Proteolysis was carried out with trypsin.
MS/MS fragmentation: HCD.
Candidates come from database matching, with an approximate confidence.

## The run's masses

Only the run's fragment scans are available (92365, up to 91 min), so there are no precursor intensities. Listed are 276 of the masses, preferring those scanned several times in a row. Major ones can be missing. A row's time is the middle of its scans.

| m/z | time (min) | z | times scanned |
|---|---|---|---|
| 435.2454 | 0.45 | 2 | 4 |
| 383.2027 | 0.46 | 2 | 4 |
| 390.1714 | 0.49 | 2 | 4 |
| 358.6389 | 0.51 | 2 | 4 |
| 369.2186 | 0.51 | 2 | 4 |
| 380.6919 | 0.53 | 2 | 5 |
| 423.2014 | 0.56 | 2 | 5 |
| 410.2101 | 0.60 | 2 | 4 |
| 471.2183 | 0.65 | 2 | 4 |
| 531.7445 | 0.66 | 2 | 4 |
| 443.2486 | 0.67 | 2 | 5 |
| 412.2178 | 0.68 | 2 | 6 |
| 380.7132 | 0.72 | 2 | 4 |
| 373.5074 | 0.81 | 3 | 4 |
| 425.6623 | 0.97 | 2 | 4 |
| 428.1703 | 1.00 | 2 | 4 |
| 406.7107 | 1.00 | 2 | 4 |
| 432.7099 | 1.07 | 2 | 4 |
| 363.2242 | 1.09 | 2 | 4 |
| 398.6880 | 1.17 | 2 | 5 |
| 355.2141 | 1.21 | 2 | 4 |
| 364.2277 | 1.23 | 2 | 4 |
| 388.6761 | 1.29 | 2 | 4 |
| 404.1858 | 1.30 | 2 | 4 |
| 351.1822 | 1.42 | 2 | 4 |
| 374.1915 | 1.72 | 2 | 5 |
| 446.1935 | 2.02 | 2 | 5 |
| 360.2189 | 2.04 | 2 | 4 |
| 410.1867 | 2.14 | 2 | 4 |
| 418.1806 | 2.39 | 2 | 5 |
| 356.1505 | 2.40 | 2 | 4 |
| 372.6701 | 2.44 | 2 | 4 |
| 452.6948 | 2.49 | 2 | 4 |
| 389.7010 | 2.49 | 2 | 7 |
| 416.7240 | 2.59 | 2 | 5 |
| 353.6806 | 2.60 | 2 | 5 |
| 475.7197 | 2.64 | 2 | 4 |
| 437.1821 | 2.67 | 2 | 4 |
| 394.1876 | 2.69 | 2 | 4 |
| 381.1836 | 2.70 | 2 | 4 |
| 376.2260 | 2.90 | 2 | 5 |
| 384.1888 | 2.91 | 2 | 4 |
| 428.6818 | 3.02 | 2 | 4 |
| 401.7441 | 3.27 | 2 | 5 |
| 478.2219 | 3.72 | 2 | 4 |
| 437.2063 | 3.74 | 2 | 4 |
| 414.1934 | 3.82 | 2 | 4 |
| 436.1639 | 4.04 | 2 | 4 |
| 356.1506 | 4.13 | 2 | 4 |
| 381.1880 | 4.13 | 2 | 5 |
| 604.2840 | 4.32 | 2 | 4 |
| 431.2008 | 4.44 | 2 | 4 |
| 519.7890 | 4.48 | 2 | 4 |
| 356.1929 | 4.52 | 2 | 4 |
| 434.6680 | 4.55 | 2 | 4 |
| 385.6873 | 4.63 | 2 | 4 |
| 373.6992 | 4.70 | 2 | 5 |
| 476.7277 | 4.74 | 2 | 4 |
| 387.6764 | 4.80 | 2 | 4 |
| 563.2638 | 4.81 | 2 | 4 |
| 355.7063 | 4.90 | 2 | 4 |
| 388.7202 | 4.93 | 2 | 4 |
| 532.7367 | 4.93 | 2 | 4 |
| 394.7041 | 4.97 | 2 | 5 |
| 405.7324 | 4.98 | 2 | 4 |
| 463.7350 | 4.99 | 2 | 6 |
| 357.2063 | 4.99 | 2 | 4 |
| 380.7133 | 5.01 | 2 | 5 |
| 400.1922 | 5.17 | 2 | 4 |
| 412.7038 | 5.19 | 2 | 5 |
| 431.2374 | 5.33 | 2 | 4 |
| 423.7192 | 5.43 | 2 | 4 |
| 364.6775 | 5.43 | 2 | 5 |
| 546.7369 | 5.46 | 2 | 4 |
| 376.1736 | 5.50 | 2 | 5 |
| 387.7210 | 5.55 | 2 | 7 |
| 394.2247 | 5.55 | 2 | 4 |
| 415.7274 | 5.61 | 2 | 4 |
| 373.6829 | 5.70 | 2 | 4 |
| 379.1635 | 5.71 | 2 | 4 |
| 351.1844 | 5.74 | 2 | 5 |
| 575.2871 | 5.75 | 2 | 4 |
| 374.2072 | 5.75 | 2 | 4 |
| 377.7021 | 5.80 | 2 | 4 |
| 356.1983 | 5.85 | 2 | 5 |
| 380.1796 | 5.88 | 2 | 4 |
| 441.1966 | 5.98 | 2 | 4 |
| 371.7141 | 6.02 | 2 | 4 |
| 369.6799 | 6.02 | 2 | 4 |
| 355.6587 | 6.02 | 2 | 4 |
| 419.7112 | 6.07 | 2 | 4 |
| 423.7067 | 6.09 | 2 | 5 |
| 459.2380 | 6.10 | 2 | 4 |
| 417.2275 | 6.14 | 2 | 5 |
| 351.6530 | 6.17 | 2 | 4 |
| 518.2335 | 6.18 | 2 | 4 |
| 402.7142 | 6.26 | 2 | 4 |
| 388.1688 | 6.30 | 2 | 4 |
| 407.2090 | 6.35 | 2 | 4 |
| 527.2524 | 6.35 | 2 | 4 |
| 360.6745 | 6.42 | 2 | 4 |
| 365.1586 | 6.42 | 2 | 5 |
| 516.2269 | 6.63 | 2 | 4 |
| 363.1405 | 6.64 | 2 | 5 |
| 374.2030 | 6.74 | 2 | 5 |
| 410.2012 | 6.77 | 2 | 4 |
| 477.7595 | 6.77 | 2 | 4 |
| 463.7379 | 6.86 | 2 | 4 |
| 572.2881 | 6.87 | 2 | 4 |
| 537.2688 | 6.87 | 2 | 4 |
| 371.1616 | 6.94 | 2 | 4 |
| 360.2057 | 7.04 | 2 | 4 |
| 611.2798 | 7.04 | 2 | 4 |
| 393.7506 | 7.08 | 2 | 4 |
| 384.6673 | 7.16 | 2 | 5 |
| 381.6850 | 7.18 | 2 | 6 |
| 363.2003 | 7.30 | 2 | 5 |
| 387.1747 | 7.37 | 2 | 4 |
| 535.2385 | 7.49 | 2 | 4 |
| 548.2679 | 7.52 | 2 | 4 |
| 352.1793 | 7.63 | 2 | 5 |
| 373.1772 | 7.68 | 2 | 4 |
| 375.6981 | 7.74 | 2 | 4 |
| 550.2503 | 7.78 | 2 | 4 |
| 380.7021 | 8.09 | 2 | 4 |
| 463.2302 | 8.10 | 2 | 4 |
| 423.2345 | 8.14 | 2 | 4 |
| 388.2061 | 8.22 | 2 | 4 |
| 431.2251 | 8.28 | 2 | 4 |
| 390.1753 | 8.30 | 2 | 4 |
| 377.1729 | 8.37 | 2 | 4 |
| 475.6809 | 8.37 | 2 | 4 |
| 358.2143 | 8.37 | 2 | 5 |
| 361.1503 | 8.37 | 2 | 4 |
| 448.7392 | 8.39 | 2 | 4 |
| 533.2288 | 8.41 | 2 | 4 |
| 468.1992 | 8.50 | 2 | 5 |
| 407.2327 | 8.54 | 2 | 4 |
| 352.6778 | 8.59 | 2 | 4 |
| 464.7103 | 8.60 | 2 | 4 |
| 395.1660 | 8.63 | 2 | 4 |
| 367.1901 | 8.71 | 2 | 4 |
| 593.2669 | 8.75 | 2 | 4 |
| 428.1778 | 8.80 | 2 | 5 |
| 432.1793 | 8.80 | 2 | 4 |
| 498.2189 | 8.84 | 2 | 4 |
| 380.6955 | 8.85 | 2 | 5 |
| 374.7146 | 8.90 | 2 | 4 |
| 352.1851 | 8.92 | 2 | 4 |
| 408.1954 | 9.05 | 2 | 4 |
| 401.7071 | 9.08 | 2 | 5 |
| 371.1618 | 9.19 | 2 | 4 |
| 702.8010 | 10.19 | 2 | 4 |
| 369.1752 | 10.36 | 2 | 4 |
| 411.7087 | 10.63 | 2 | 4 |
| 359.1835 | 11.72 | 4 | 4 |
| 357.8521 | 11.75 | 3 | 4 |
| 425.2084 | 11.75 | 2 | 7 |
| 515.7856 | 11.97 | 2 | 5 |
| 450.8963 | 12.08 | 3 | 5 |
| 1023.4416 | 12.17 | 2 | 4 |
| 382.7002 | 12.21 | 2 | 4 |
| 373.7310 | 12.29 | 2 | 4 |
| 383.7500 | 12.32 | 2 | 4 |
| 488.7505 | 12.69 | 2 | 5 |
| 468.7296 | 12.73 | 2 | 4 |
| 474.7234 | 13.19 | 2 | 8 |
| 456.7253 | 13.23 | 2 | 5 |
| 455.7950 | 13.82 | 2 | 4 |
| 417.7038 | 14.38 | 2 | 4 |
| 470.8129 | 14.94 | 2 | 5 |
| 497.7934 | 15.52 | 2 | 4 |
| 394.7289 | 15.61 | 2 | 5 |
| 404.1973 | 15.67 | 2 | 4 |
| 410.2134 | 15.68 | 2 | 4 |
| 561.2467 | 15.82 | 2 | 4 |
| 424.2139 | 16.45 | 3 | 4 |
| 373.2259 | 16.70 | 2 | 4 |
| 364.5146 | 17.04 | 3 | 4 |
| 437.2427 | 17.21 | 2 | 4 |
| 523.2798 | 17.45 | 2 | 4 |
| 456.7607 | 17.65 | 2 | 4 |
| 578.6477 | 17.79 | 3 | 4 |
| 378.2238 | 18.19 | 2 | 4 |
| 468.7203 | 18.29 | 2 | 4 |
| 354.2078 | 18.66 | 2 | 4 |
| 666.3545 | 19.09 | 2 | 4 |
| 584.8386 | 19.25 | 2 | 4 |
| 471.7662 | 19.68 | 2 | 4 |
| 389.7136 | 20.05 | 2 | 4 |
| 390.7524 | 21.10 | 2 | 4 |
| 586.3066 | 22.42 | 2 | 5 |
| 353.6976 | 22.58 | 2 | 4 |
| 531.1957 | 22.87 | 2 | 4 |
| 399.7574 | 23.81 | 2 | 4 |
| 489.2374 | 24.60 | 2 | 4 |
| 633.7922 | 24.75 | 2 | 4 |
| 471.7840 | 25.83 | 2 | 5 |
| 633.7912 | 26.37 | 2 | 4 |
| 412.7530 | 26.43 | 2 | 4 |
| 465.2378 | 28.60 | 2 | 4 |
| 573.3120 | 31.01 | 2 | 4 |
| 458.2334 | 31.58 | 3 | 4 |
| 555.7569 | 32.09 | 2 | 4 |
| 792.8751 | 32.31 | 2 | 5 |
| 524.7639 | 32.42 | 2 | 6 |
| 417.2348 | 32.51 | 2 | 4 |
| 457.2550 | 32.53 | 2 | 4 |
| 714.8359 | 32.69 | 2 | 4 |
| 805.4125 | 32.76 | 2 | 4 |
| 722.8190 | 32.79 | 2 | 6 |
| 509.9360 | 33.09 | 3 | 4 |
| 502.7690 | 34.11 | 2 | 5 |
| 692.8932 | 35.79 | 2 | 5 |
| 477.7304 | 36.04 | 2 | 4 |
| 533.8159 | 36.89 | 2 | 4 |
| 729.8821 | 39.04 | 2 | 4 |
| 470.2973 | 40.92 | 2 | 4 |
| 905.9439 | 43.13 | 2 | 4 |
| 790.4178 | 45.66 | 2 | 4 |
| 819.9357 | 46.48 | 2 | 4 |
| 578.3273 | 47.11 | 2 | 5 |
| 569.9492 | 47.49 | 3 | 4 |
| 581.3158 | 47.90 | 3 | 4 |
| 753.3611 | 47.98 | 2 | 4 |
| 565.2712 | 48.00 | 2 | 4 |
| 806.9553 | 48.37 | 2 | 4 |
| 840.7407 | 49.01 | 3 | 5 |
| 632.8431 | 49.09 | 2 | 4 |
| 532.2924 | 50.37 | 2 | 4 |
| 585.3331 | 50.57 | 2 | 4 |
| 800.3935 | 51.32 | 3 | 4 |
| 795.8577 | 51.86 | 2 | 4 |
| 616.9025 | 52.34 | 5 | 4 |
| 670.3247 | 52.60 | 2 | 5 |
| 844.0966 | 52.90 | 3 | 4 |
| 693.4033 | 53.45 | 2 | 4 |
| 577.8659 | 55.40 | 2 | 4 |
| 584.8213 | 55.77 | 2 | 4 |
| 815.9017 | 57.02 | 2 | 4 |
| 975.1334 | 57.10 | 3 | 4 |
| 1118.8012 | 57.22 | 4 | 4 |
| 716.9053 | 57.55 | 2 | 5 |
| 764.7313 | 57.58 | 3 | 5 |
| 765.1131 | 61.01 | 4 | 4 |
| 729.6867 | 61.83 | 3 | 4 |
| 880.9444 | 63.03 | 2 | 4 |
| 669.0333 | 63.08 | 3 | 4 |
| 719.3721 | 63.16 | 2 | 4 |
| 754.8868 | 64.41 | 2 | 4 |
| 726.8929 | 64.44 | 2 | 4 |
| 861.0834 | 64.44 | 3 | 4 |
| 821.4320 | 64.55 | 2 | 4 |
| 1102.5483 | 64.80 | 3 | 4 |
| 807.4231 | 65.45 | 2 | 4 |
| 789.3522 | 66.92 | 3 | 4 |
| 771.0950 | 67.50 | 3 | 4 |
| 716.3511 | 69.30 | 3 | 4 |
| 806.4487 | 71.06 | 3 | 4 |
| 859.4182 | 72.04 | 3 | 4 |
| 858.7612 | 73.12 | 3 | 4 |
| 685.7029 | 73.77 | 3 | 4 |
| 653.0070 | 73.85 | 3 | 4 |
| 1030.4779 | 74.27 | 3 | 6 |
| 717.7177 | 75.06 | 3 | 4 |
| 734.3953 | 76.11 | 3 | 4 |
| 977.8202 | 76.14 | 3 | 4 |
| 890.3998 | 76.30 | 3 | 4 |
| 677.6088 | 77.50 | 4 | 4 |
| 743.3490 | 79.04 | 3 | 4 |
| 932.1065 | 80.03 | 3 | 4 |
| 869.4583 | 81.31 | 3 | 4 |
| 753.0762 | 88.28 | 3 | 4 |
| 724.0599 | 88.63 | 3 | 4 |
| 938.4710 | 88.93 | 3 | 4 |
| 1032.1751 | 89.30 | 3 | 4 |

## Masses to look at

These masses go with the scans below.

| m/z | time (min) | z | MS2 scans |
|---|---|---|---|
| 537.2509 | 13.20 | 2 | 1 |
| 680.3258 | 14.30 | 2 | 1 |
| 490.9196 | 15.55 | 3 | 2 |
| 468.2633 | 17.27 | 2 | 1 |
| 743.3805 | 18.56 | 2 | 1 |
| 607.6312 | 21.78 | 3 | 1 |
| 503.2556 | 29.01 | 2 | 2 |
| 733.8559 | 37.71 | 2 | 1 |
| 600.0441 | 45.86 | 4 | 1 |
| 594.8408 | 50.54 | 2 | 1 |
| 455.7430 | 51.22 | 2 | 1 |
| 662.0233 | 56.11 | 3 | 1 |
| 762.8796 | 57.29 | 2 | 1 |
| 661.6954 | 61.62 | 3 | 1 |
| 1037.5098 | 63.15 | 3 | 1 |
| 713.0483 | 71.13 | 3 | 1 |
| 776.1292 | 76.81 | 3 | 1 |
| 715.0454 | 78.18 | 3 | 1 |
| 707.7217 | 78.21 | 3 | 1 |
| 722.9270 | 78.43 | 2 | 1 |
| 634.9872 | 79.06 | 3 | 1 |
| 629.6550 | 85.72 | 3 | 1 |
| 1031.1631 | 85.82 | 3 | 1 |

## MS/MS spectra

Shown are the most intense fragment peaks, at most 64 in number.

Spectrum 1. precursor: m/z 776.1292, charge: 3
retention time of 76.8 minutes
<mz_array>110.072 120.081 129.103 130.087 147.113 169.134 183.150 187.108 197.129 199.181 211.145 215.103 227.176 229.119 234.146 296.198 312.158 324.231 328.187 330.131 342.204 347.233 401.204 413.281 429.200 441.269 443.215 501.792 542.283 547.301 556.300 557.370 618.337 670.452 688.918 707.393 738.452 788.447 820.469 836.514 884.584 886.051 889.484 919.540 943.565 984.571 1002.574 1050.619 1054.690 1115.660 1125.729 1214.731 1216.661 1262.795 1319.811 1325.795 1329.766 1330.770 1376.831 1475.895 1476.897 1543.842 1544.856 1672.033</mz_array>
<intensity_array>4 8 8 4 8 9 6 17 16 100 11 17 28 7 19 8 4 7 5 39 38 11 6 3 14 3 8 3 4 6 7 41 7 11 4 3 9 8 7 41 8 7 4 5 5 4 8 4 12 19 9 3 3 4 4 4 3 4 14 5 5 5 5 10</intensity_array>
Peak annotations:
147.11,y1
234.15,y2
347.23,y3
557.37,y5
670.45,y6
884.58,y8
1054.69,y10
1125.73,y11
1262.80,y12
1319.81,y13
1376.83,y14
688.92,y14^2+
1475.90,y15
738.45,y15^2+
1672.03,y17
836.51,y17^2+
886.05,y18^2+
943.57,y19^2+
1050.62,y21^2+
227.18,b2
342.20,b3
441.27,b4
556.30,b5
1543.84,b16
129.10,y1-18
130.09,y1-17
199.18,a2
169.13,internal VP-28
183.15,internal LP-28
187.11,internal DV-28
197.13,internal VP
211.15,internal LP
215.10,internal DV
229.12,internal ID
296.20,internal VPV
312.16,internal DVP
324.23,internal ILP
328.19,internal IDV
330.13,internal DVD
429.20,internal DVDV
443.22,internal IDVD
547.30,internal PVVGGH
110.07,immonium H
1476.90,y15 isotope
1544.86,b16 isotope
Putative peptide: LIDVDVPVVGGHAGITILPLLSK, probability 99%

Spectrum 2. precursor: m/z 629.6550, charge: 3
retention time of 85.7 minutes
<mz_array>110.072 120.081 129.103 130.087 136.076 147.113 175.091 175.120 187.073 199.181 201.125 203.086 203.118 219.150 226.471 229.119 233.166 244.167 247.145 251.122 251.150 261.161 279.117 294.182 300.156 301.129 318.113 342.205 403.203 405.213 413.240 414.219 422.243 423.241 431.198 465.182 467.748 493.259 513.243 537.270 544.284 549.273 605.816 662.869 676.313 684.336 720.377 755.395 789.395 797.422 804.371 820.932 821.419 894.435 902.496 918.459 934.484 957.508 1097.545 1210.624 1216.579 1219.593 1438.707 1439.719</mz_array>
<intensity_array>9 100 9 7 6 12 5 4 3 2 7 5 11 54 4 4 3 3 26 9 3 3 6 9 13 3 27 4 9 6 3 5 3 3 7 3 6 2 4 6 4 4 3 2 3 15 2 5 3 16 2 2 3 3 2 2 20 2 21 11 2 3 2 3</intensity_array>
Peak annotations:
147.11,y1
294.18,y2
422.24,y3
537.27,y4
684.34,y5
797.42,y6
934.48,y7
467.75,y7^2+
1097.55,y8
549.27,y8^2+
1210.62,y9
605.82,y9^2+
755.40,y12^2+
894.44,y14^2+
247.15,b2
129.10,y1-18
130.09,y1-17
405.21,y3-17
219.15,a2
175.09,internal MA-28
187.07,internal AD
201.13,internal DI-28
203.09,internal MA
229.12,internal DI
233.17,internal LF-28
251.12,internal FM-28
251.15,internal HL
261.16,internal LF
279.12,internal FM
300.16,internal ADI
301.13,internal YH
318.11,internal MAD
342.21,internal DII
413.24,internal ADII
431.20,internal MADI
465.18,internal FMAD
110.07,immonium H
120.08,immonium F
136.08,immonium Y
Putative peptide: VFMADIIYHLFDQFK, probability 99%

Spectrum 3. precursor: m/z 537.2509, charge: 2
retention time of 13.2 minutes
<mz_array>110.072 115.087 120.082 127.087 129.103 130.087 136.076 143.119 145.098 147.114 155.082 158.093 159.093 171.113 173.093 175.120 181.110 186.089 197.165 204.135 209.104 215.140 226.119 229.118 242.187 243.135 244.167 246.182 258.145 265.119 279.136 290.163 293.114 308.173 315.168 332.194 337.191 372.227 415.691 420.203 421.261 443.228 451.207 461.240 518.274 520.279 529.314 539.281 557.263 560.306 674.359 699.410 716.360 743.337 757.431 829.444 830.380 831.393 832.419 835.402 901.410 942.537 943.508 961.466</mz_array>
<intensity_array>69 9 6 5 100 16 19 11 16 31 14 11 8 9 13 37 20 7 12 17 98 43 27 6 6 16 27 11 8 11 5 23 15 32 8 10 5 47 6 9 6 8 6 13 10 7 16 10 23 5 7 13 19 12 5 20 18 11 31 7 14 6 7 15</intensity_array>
Peak annotations:
175.12,y1
420.20,y3
557.26,y4
279.14,y4^2+
743.34,y5
830.38,y6
415.69,y6^2+
901.41,y7
451.21,y7^2+
173.09,b2
158.09,y1-17
155.08,b2-18
226.12,b3-18
145.10,a2
110.07,immonium H
159.09,immonium W
Putative peptide: ATASWHNMR, probability 99%
Probable second peptide in the scan: LEGTNVEQGK, 2+, precursor 537.77. Ions: y1 147.11, y2 204.14, b2 243.14, y3 332.19, y4 461.24, y5 560.31, y8 832.42, y9 961.47

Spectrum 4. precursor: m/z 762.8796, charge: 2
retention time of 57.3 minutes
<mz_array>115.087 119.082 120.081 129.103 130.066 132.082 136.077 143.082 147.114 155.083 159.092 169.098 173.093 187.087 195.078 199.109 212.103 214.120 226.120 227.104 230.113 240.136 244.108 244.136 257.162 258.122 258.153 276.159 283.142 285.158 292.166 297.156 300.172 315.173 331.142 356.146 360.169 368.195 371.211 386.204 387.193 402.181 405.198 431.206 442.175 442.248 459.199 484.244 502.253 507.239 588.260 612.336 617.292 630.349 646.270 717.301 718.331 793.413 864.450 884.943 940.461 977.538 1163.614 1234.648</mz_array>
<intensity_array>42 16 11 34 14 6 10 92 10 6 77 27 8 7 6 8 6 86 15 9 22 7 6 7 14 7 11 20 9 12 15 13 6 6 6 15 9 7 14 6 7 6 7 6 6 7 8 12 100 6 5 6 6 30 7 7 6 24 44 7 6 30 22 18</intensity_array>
Peak annotations: none made
Putative peptide: none found
A peptide near this m/z would explain some peaks: AAAATQFGSGWAWLAYKPEEK, 3+, precursor 761.38. Ions: b2 143.08, y1 147.11, b3 214.12, b4 285.16, b5 386.20, y3 405.20, y4 502.25, y5 630.35, y6 793.41, y7 864.45, y9 1163.61, y10 1234.65

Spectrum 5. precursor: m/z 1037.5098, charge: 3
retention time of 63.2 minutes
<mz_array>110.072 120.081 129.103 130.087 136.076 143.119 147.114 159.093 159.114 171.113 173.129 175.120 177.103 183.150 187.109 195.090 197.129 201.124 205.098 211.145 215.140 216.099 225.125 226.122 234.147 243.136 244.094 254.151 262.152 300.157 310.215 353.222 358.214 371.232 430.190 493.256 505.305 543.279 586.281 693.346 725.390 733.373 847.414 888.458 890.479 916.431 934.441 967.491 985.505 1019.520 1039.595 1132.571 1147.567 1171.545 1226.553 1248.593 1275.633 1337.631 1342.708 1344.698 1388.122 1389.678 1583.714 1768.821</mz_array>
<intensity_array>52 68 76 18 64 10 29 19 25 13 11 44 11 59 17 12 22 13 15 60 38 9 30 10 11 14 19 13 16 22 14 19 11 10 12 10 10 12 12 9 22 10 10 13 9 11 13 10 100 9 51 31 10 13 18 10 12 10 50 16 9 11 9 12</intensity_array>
Peak annotations:
147.11,y1
234.15,y2
505.31,y5
725.39,y7
985.51,y9
493.26,y9^2+
1132.57,y10
1342.71,y12
187.11,b2
430.19,b4
543.28,b5
890.48,b8
1147.57,b10
1275.63,b11
1389.68,b12
1768.82,b15
129.10,y1-18
130.09,y1-17
159.09,y3-18^2+
967.49,y9-18
159.11,a2
143.12,internal GL-28
171.11,internal GL
177.10,internal FG-28
183.15,internal LP-28
197.13,internal LT-18
205.10,internal FG
211.15,internal LP
215.14,internal LT
216.10,internal DQ-28
244.09,internal DQ
358.21,internal PLF
110.07,immonium H
120.08,immonium F
136.08,immonium Y
Putative peptide: SVDQLPLHQEQNSYEPLFP[Oxidation]FGYGLTSK, probability 65%

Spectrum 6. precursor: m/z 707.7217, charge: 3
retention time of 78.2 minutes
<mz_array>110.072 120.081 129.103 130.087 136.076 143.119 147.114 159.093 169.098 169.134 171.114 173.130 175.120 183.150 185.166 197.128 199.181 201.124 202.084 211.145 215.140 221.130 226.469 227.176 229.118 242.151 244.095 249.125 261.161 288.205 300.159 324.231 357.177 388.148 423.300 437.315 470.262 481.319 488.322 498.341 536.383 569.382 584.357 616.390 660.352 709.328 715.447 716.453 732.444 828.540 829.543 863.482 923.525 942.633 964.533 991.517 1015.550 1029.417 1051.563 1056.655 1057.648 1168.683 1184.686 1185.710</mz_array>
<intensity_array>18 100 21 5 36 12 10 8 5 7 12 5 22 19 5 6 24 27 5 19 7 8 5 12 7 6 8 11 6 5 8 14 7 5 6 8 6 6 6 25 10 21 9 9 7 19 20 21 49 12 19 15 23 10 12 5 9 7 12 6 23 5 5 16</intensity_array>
Peak annotations:
175.12,y1
288.21,y2
498.34,y4
569.38,y5
732.44,y6
863.48,y7
964.53,y8
1051.56,y9
211.15,b2
324.23,b3
437.32,b4
536.38,b5
923.53,b9
481.32,y4-17
183.15,a2
169.10,internal AP
173.13,internal VT-28
199.18,internal II-28
201.12,internal VT
227.18,internal II
388.15,internal TGND
423.30,internal PIIV
120.08,immonium F
136.08,immonium Y
Putative peptide: IPIIVTGNDFSTMYAPLIR, probability 99%

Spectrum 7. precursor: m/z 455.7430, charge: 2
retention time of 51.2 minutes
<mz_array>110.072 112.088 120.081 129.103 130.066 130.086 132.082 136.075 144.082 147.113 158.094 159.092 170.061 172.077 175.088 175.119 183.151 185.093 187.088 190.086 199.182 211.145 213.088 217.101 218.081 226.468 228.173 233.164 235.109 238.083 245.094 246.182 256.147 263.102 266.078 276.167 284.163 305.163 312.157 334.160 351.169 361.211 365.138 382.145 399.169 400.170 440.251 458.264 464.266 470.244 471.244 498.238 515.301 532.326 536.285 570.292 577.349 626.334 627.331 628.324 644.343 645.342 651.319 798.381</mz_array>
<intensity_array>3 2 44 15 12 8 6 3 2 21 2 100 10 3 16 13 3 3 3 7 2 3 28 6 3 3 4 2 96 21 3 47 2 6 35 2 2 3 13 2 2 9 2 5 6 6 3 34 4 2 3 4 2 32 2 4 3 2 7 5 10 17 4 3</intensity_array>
Peak annotations: none made
Putative peptide: unidentified

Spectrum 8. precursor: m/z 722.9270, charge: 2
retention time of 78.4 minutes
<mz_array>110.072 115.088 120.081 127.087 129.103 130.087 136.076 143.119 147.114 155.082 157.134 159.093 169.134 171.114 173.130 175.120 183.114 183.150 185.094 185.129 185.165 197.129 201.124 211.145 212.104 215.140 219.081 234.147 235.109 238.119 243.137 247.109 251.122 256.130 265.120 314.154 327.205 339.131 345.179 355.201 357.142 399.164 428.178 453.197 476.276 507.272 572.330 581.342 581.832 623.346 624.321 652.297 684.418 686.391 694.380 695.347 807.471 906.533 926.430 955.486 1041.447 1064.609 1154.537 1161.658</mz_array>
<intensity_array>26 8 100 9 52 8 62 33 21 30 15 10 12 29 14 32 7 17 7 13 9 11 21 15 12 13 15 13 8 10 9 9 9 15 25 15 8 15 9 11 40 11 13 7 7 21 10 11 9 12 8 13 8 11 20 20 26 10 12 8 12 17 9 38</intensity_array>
Peak annotations:
147.11,y1
234.15,y2
476.28,y4
623.35,y5
694.38,y6
807.47,y7
906.53,y8
1064.61,y10
1161.66,y11
581.34,y11^2+
171.11,b2
129.10,y1-18
130.09,y1-17
345.18,y3-18
572.33,y11-18^2+
143.12,a2
238.12,internal PGT-18
256.13,internal PGT
355.20,internal PGTV
120.08,immonium F
Putative peptide: GIIPGTVLAFLESK, probability 99%

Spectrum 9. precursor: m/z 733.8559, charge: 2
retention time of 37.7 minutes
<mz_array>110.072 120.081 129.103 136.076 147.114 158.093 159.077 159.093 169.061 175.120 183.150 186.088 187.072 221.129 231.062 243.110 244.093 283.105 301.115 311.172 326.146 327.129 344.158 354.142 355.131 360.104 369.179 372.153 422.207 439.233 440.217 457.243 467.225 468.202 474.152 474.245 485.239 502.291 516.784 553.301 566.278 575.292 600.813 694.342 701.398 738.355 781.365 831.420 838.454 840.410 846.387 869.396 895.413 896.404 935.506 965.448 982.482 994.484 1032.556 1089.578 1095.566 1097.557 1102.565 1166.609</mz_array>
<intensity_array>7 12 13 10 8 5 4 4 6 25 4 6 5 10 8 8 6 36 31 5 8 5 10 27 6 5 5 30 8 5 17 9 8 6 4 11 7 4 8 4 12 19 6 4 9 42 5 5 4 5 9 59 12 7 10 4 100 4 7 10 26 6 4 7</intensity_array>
Peak annotations:
175.12,y1
474.25,y4
575.29,y5
738.36,y6
869.40,y7
982.48,y8
1095.57,y9
1166.61,y10
187.07,b2
301.12,b3
372.15,b4
485.24,b5
158.09,y1-17
965.45,y8-17
169.06,b2-18
283.11,b3-18
354.14,b4-18
467.23,b5-18
159.08,a2
344.16,a4
457.24,a5
186.09,internal NA
243.11,internal NQ
136.08,immonium Y
Putative peptide: EGNAILMYTGNQR, probability 99%
Probable second peptide in the scan: DDENVNSQPFM[Oxidation]R, 2+, precursor 734.31. Ions: b2 231.06, b3 360.10, b4 474.15, y4 566.28, y6 781.37, y7 895.41, y8 994.48

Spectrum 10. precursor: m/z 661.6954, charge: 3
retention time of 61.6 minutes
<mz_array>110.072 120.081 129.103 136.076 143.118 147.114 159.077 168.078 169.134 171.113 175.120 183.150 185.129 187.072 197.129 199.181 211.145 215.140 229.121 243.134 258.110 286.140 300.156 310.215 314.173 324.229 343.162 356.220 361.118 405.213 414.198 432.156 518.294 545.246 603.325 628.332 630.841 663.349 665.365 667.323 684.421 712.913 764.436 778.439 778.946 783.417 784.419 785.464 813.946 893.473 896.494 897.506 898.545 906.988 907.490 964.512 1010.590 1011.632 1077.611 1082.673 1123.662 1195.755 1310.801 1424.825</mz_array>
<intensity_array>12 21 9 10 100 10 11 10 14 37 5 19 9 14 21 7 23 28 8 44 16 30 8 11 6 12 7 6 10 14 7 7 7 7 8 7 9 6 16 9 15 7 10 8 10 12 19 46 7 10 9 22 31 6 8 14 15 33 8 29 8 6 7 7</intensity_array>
Peak annotations:
147.11,y1
684.42,y6
785.46,y7
898.55,y8
1011.63,y9
1082.67,y10
1195.76,y11
1310.80,y12
1424.83,y13
712.91,y13^2+
778.44,y14^2+
813.95,y15^2+
906.99,y17^2+
171.11,b2
286.14,b3
129.10,y1-18
143.12,a2
258.11,internal DAA
300.16,internal LDA
343.16,internal NDL
361.12,internal MND
414.20,internal NDLA
432.16,internal AMND
778.95,y14^2+ isotope
907.49,y17^2+ isotope
Putative peptide: GLDAAMNDLALITGQRPVK, probability 99%
Probable second peptide in the scan: LELAEVFLSNGK, 2+, precursor 660.36. Ions: b2 243.13, b3 356.22, y4 405.21, y5 518.29, y6 665.37, y7 764.44, y8 893.47, y9 964.51

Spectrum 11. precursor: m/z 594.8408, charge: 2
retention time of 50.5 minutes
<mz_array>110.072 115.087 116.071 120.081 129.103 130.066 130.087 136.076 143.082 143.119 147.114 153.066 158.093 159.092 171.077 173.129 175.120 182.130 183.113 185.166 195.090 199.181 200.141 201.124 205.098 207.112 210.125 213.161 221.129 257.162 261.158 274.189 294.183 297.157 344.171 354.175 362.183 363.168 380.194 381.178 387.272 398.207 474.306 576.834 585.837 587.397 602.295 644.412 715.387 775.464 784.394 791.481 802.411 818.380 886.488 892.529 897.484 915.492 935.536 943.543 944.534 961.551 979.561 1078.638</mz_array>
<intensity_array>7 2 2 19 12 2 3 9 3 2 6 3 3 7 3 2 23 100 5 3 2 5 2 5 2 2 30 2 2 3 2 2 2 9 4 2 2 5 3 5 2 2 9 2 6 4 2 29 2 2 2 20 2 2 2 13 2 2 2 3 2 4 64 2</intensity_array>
Peak annotations: none made
Putative peptide: no confident match

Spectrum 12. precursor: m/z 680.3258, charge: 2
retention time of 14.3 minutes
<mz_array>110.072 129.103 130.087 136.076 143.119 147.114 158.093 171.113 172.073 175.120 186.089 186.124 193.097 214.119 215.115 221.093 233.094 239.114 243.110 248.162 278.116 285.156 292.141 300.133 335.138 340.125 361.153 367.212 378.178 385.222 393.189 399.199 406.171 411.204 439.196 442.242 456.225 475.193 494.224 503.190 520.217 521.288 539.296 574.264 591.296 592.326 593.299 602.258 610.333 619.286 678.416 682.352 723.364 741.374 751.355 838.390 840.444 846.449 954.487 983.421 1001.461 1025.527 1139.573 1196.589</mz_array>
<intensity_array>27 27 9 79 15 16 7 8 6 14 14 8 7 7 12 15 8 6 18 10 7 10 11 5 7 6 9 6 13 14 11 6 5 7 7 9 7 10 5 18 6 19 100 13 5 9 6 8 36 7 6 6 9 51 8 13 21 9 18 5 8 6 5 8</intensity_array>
Peak annotations:
147.11,y1
248.16,y2
385.22,y3
442.24,y4
539.30,y5
610.33,y6
741.37,y7
840.44,y8
954.49,y9
1025.53,y10
1139.57,y12
1196.59,y13
221.09,b2
278.12,b3
335.14,b4
406.17,b5
520.22,b6
619.29,b7
129.10,y1-18
130.09,y1-17
367.21,y3-18
521.29,y5-18
592.33,y6-18
723.36,y7-18
503.19,b6-17
602.26,b7-17
193.10,a2
378.18,a5
591.30,a7
158.09,internal AN-28
172.07,internal GGG
186.09,internal AN
186.12,internal NV-28
214.12,internal NV
239.11,internal HT
243.11,internal GAN
285.16,internal ANV
292.14,internal PGH
300.13,internal GGAN
393.19,internal PGHT
110.07,immonium H
136.08,immonium Y
Putative peptide: YGGGANVMAPGHTK, probability 99%

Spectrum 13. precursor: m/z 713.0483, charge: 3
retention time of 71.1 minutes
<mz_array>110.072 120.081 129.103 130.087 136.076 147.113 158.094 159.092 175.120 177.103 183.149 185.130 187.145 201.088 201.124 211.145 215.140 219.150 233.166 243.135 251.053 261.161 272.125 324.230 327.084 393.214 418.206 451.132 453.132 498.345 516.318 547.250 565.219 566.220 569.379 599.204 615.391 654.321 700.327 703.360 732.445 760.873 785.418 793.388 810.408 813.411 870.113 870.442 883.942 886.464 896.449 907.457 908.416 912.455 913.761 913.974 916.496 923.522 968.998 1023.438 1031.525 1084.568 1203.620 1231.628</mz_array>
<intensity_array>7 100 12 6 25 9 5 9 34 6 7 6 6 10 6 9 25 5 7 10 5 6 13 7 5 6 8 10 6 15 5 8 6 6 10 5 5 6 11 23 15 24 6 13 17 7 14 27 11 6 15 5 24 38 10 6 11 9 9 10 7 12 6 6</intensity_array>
Relative to scan 6, the neutral mass is about 15.98 Da heavier. Shared peaks include scan 6's b2, b3, b9, y1, y4, y5 and y6.
Peak annotations:
175.12,y1
498.35,y4
569.38,y5
732.45,y6
907.46,y16^2+
211.15,b2
324.23,b3
923.52,b9
158.09,y1-17
183.15,a2
120.08,immonium F
136.08,immonium Y
Putative peptide: IPIIVTGNDFSTM[Oxidation]YAPLIR, probability 90%
Probable second peptide in the scan: LEGERDITLGFVDLLRDDFVEQDR, 4+, precursor 713.36. Ions: b2 243.14, y3 418.21, y4 547.25, b6 700.33, y6 793.39, b7 813.41, y7 908.42, y8 1023.44, b10 1084.57

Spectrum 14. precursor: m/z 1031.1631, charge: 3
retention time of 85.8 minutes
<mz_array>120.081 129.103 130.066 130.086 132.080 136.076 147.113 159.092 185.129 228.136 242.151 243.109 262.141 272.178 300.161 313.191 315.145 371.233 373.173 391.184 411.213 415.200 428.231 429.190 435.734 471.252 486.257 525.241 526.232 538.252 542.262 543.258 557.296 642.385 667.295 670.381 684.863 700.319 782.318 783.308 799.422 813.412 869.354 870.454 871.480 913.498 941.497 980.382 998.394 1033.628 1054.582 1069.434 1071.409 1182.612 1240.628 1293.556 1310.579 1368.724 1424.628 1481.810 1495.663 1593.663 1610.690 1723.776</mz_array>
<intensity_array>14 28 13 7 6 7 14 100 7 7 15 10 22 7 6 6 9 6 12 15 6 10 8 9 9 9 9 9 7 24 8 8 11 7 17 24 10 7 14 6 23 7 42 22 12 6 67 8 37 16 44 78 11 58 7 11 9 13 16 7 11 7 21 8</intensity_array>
Peak annotations:
147.11,y1
262.14,y2
391.18,y3
538.25,y4
667.30,y5
782.32,y6
869.35,y7
998.39,y8
1069.43,y9
1310.58,y11
1424.63,y12
1495.66,y13
1610.69,y14
1723.78,y15
371.23,b3
486.26,b4
557.30,b5
670.38,b6
799.42,b7
870.45,b8
435.73,b8^2+
941.50,b9
471.25,b9^2+
1054.58,b10
1368.72,b12
684.86,b12^2+
1481.81,b13
129.10,y1-18
130.09,y1-17
373.17,y3-18
980.38,y8-18
1293.56,y11-17
1593.66,y14-17
642.39,a6
913.50,a9
185.13,internal AI
242.15,internal IQ
243.11,internal NQ
313.19,internal AIQ
315.15,internal QW
415.20,internal WLD
428.23,internal IQW
543.26,internal QWLD
120.08,immonium F
159.09,immonium W
Putative peptide: KIEDAIEAAIQWLDANQLAESDEFEDK, probability 99%

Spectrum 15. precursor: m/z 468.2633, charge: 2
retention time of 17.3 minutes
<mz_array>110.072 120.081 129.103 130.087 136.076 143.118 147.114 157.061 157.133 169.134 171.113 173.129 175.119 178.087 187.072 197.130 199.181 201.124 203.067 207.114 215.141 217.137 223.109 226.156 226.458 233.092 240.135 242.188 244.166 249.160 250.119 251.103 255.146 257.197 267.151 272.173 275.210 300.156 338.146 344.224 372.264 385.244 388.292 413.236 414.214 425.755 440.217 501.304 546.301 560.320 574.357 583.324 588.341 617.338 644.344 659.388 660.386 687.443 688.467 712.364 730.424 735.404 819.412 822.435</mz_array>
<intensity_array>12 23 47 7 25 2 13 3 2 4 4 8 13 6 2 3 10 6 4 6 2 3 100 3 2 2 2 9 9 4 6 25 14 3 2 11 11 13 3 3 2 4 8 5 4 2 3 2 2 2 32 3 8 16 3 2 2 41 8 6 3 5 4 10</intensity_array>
Peak annotations:
147.11,y1
244.17,y2
372.26,y3
501.30,y4
588.34,y5
735.40,y6
822.44,y7
201.12,b2
129.10,y1-18
130.09,y1-17
226.16,y2-18
173.13,a2
120.08,immonium F
Putative peptide: LSFSEKPK, probability 98%

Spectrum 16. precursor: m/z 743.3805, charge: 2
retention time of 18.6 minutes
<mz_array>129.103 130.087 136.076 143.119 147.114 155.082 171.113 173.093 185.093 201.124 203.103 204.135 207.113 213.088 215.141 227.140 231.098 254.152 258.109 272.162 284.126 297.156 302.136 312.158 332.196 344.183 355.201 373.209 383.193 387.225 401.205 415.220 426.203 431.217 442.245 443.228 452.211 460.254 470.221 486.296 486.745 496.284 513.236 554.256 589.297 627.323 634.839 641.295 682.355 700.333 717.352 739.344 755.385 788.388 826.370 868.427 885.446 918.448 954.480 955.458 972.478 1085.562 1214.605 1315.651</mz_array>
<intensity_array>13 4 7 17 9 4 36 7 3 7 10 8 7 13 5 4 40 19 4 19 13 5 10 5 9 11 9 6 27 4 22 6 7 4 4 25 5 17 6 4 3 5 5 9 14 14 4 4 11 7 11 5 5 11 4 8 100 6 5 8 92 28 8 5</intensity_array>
Peak annotations: none made
Putative peptide: none found

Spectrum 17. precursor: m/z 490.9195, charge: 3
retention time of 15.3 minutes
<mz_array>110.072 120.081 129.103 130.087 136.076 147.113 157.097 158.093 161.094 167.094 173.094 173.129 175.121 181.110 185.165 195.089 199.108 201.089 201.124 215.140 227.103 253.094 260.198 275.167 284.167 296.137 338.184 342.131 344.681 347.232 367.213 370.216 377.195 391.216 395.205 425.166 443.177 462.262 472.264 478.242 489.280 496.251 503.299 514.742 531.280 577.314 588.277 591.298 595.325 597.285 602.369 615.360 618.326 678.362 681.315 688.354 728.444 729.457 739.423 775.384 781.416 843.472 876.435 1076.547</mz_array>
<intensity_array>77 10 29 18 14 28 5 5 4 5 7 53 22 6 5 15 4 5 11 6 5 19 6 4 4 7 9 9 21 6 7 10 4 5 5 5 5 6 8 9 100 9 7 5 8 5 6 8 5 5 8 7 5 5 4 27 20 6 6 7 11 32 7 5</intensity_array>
Peak annotations:
147.11,y1
347.23,y3
462.26,y4
591.30,y5
688.35,y6
344.68,y6^2+
775.38,y7
876.44,y8
1076.55,y10
201.12,b2
395.21,b4
496.25,b5
595.33,b6
129.10,y1-18
130.09,y1-17
377.20,b4-18
478.24,b5-18
577.31,b6-18
678.36,b7-18
173.13,a2
367.21,a4
296.14,internal GHT
338.18,internal HTV
342.13,internal PED
443.18,internal PEDT
110.07,immonium H
Putative peptide: TVGHTVTSPEDTVK, probability 99%

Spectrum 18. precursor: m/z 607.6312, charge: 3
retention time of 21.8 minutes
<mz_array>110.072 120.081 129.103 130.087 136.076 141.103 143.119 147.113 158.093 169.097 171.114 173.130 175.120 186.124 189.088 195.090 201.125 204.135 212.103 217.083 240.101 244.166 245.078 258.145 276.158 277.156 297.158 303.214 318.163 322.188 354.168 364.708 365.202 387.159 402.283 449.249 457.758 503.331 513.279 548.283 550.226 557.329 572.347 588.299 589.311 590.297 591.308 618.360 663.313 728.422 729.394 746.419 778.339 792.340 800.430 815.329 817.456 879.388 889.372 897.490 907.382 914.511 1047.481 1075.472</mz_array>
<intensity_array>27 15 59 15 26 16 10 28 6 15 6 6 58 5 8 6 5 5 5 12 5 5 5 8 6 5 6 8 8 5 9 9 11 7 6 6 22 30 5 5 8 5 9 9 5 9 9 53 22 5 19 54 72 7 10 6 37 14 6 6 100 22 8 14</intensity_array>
Peak annotations:
175.12,y1
303.21,y2
402.28,y3
503.33,y4
618.36,y5
746.42,y6
817.46,y7
914.51,y8
457.76,y8^2+
550.23,b4
663.31,b5
778.34,b6
907.38,b7
1075.47,b9
158.09,y1-17
729.39,y6-17
364.71,y6-18^2+
365.20,y6-17^2+
800.43,y7-17
897.49,y8-17
449.25,y8-17^2+
513.28,y9-18^2+
889.37,b7-18
879.39,a7
1047.48,a9
141.10,internal PA-28
169.10,internal PA
173.13,internal TV-28
189.09,internal DT-28
201.13,internal TV
217.08,internal DT
245.08,internal DE
277.16,internal YL
297.16,internal PAQ
548.28,internal DRYL
136.08,immonium Y
Putative peptide: DDRYLDEPAQDTVKR, probability 99%

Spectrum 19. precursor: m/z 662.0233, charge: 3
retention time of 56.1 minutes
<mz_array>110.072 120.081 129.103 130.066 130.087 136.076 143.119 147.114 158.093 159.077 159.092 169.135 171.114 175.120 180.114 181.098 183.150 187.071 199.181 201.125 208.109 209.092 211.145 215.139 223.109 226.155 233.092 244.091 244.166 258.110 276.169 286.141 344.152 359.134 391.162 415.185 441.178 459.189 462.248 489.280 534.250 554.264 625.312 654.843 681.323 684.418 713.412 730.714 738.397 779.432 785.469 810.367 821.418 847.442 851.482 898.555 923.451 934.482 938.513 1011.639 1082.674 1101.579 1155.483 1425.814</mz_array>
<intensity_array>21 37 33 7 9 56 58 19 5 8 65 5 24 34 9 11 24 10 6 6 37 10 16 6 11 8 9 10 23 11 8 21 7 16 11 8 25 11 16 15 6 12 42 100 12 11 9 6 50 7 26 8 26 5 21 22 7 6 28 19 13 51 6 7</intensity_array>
Relative to scan 10, this peptide measures about 0.98 Da heavier. Recurring here: that scan's b2, b3, y1, y6, y7, y8, y9 and y10. Shifted by that mass, divided by the ion's charge: scan 10's y13 to 1425.81, y13^2+ to 713.41.
Peak annotations:
147.11,y1
684.42,y6
785.47,y7
898.56,y8
1011.64,y9
1082.67,y10
1425.81,y13
713.41,y13^2+
171.11,b2
286.14,b3
821.42,b16^2+
129.10,y1-18
130.09,y1-17
143.12,a2
258.11,internal DAA
415.19,internal N[Deamidated]DLA
Putative peptide: GLDAAMN[Deamidated]DLALITGQRPVK, probability 95%

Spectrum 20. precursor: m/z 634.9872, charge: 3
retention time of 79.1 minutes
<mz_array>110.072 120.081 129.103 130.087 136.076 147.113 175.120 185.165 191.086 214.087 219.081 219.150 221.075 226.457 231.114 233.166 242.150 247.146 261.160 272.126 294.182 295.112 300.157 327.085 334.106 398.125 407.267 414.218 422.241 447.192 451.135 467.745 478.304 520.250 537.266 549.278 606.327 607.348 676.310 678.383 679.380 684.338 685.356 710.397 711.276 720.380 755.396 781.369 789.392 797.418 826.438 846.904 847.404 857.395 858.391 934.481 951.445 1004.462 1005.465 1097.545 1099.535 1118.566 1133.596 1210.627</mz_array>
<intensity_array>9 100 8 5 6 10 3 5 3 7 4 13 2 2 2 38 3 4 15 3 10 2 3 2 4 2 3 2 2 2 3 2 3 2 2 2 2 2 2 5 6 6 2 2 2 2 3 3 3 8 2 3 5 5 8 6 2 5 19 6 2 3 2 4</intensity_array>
Against scan 2, the neutral mass is about 16.00 Da heavier. Shared peaks include scan 2's y5, y6, y7, y7^2+, y8, y8^2+, y9 and y12^2+.
Peak annotations:
147.11,y1
294.18,y2
422.24,y3
537.27,y4
684.34,y5
797.42,y6
934.48,y7
467.75,y7^2+
1097.55,y8
549.28,y8^2+
1210.63,y9
755.40,y12^2+
247.15,b2
129.10,y1-18
130.09,y1-17
219.15,a2
191.09,internal M[Oxidation]A-28
219.08,internal M[Oxidation]A
233.17,internal LF-28
261.16,internal LF
295.11,internal FM[Oxidation]
300.16,internal ADI
334.11,internal M[Oxidation]AD
414.22,internal IYH
447.19,internal M[Oxidation]ADI
110.07,immonium H
120.08,immonium F
136.08,immonium Y
Putative peptide: VFM[Oxidation]ADIIYHLFDQFK, probability 99%

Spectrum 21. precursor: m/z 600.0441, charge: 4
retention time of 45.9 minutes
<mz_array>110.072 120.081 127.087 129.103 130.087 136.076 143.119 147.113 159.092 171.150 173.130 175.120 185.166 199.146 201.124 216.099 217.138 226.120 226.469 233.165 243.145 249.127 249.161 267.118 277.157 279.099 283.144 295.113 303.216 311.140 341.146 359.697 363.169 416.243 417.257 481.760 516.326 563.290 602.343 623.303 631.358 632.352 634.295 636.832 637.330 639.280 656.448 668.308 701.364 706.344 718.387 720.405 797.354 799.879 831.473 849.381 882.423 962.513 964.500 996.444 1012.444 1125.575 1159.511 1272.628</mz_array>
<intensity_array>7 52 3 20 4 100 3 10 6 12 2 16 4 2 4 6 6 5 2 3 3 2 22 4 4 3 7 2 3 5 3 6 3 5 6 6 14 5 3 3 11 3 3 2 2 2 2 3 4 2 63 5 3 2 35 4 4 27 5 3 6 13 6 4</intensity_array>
Peak annotations:
175.12,y1
303.22,y2
417.26,y3
516.33,y4
631.36,y5
718.39,y6
359.70,y6^2+
831.47,y7
416.24,y7^2+
962.51,y8
481.76,y8^2+
1125.58,y9
563.29,y9^2+
1272.63,y10
636.83,y10^2+
882.42,y14^2+
277.16,b2
701.36,y6-17
799.88,y13-18^2+
249.16,a2
173.13,internal IS-28
201.12,internal IS
216.10,internal SQ
243.15,internal NK
267.12,internal YM-28
279.10,internal YD
283.14,internal FY-28
295.11,internal YM
311.14,internal FY
363.17,internal SQF
120.08,immonium F
136.08,immonium Y
637.33,y10^2+ isotope
Putative peptide: IYDNKFESQFYMISDVNKR, probability 99%

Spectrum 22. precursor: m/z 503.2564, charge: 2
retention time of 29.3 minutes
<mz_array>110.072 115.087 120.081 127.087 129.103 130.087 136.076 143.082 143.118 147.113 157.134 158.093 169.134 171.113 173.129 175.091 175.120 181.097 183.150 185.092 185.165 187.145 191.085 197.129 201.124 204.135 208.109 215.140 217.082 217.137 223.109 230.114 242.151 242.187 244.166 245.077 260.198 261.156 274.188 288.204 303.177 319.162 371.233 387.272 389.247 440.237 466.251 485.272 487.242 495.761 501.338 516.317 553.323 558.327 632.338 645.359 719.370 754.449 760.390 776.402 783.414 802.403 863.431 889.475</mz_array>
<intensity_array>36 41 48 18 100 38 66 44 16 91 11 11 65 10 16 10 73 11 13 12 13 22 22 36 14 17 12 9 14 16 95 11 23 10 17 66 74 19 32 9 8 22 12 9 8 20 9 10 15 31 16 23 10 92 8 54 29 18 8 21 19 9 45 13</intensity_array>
Peak annotations:
175.12,y1
288.20,y2
387.27,y3
516.32,y4
645.36,y5
776.40,y6
863.43,y7
143.08,b2
230.11,b3
158.09,y1-17
115.09,a2
Putative peptide: AASMEEVLR, probability 99%

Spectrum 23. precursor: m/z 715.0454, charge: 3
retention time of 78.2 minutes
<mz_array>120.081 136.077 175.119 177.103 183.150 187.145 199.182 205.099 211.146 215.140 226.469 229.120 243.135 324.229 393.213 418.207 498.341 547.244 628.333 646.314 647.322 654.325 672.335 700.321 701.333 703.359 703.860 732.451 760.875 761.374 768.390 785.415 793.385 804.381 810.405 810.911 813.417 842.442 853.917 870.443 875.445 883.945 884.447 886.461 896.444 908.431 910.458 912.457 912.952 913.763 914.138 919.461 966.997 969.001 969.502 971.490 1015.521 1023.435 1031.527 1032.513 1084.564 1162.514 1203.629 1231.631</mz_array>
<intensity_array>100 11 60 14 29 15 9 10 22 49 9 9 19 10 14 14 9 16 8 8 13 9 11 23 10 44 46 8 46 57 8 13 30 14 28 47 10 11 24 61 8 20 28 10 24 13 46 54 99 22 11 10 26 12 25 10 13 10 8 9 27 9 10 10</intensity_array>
Peak annotations:
175.12,y1
498.34,y4
804.38,y14^2+
853.92,y15^2+
910.46,y16^2+
967.00,y17^2+
1015.52,y18^2+
211.15,b2
324.23,b3
183.15,a2
120.08,immonium F
136.08,immonium Y
Putative peptide: IPIIVTGNDFSTMYAPLIR plus a sodium ion in place of a proton (+21.982 Da), site not determined, probability 40%

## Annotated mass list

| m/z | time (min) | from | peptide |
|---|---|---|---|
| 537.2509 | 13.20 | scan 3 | ATASWHNMR |
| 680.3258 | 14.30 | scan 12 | YGGGANVMAPGHTK |
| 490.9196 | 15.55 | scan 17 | TVGHTVTSPEDTVK |
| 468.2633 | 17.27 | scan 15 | LSFSEKPK |
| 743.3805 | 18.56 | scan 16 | unassigned |
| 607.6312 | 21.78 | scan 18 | DDRYLDEPAQDTVKR |
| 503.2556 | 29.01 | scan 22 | AASMEEVLR |
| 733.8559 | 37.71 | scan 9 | EGNAILMYTGNQR |
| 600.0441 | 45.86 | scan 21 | IYDNKFESQFYMISDVNKR |
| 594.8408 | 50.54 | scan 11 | unassigned |
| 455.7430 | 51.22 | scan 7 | unassigned |
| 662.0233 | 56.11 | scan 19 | GLDAAMN[Deamidated]DLALITGQRPVK |
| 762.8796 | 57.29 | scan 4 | unassigned |
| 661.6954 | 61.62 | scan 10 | GLDAAMNDLALITGQRPVK |
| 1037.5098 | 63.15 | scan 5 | SVDQLPLHQEQNSYEPLFP[Oxidation]FGYGLTSK (uncertain) |
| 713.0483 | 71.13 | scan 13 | IPIIVTGNDFSTM[Oxidation]YAPLIR |
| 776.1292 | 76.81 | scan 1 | LIDVDVPVVGGHAGITILPLLSK |
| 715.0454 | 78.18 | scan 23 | IPIIVTGNDFSTMYAPLIR plus a sodium ion in place of a proton (+21.982 Da), site not determined (only a guess) |
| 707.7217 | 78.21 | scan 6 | IPIIVTGNDFSTMYAPLIR |
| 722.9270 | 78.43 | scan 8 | GIIPGTVLAFLESK |
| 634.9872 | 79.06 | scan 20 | VFM[Oxidation]ADIIYHLFDQFK |
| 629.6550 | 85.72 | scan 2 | VFMADIIYHLFDQFK |
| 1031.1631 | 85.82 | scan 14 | KIEDAIEAAIQWLDANQLAESDEFEDK |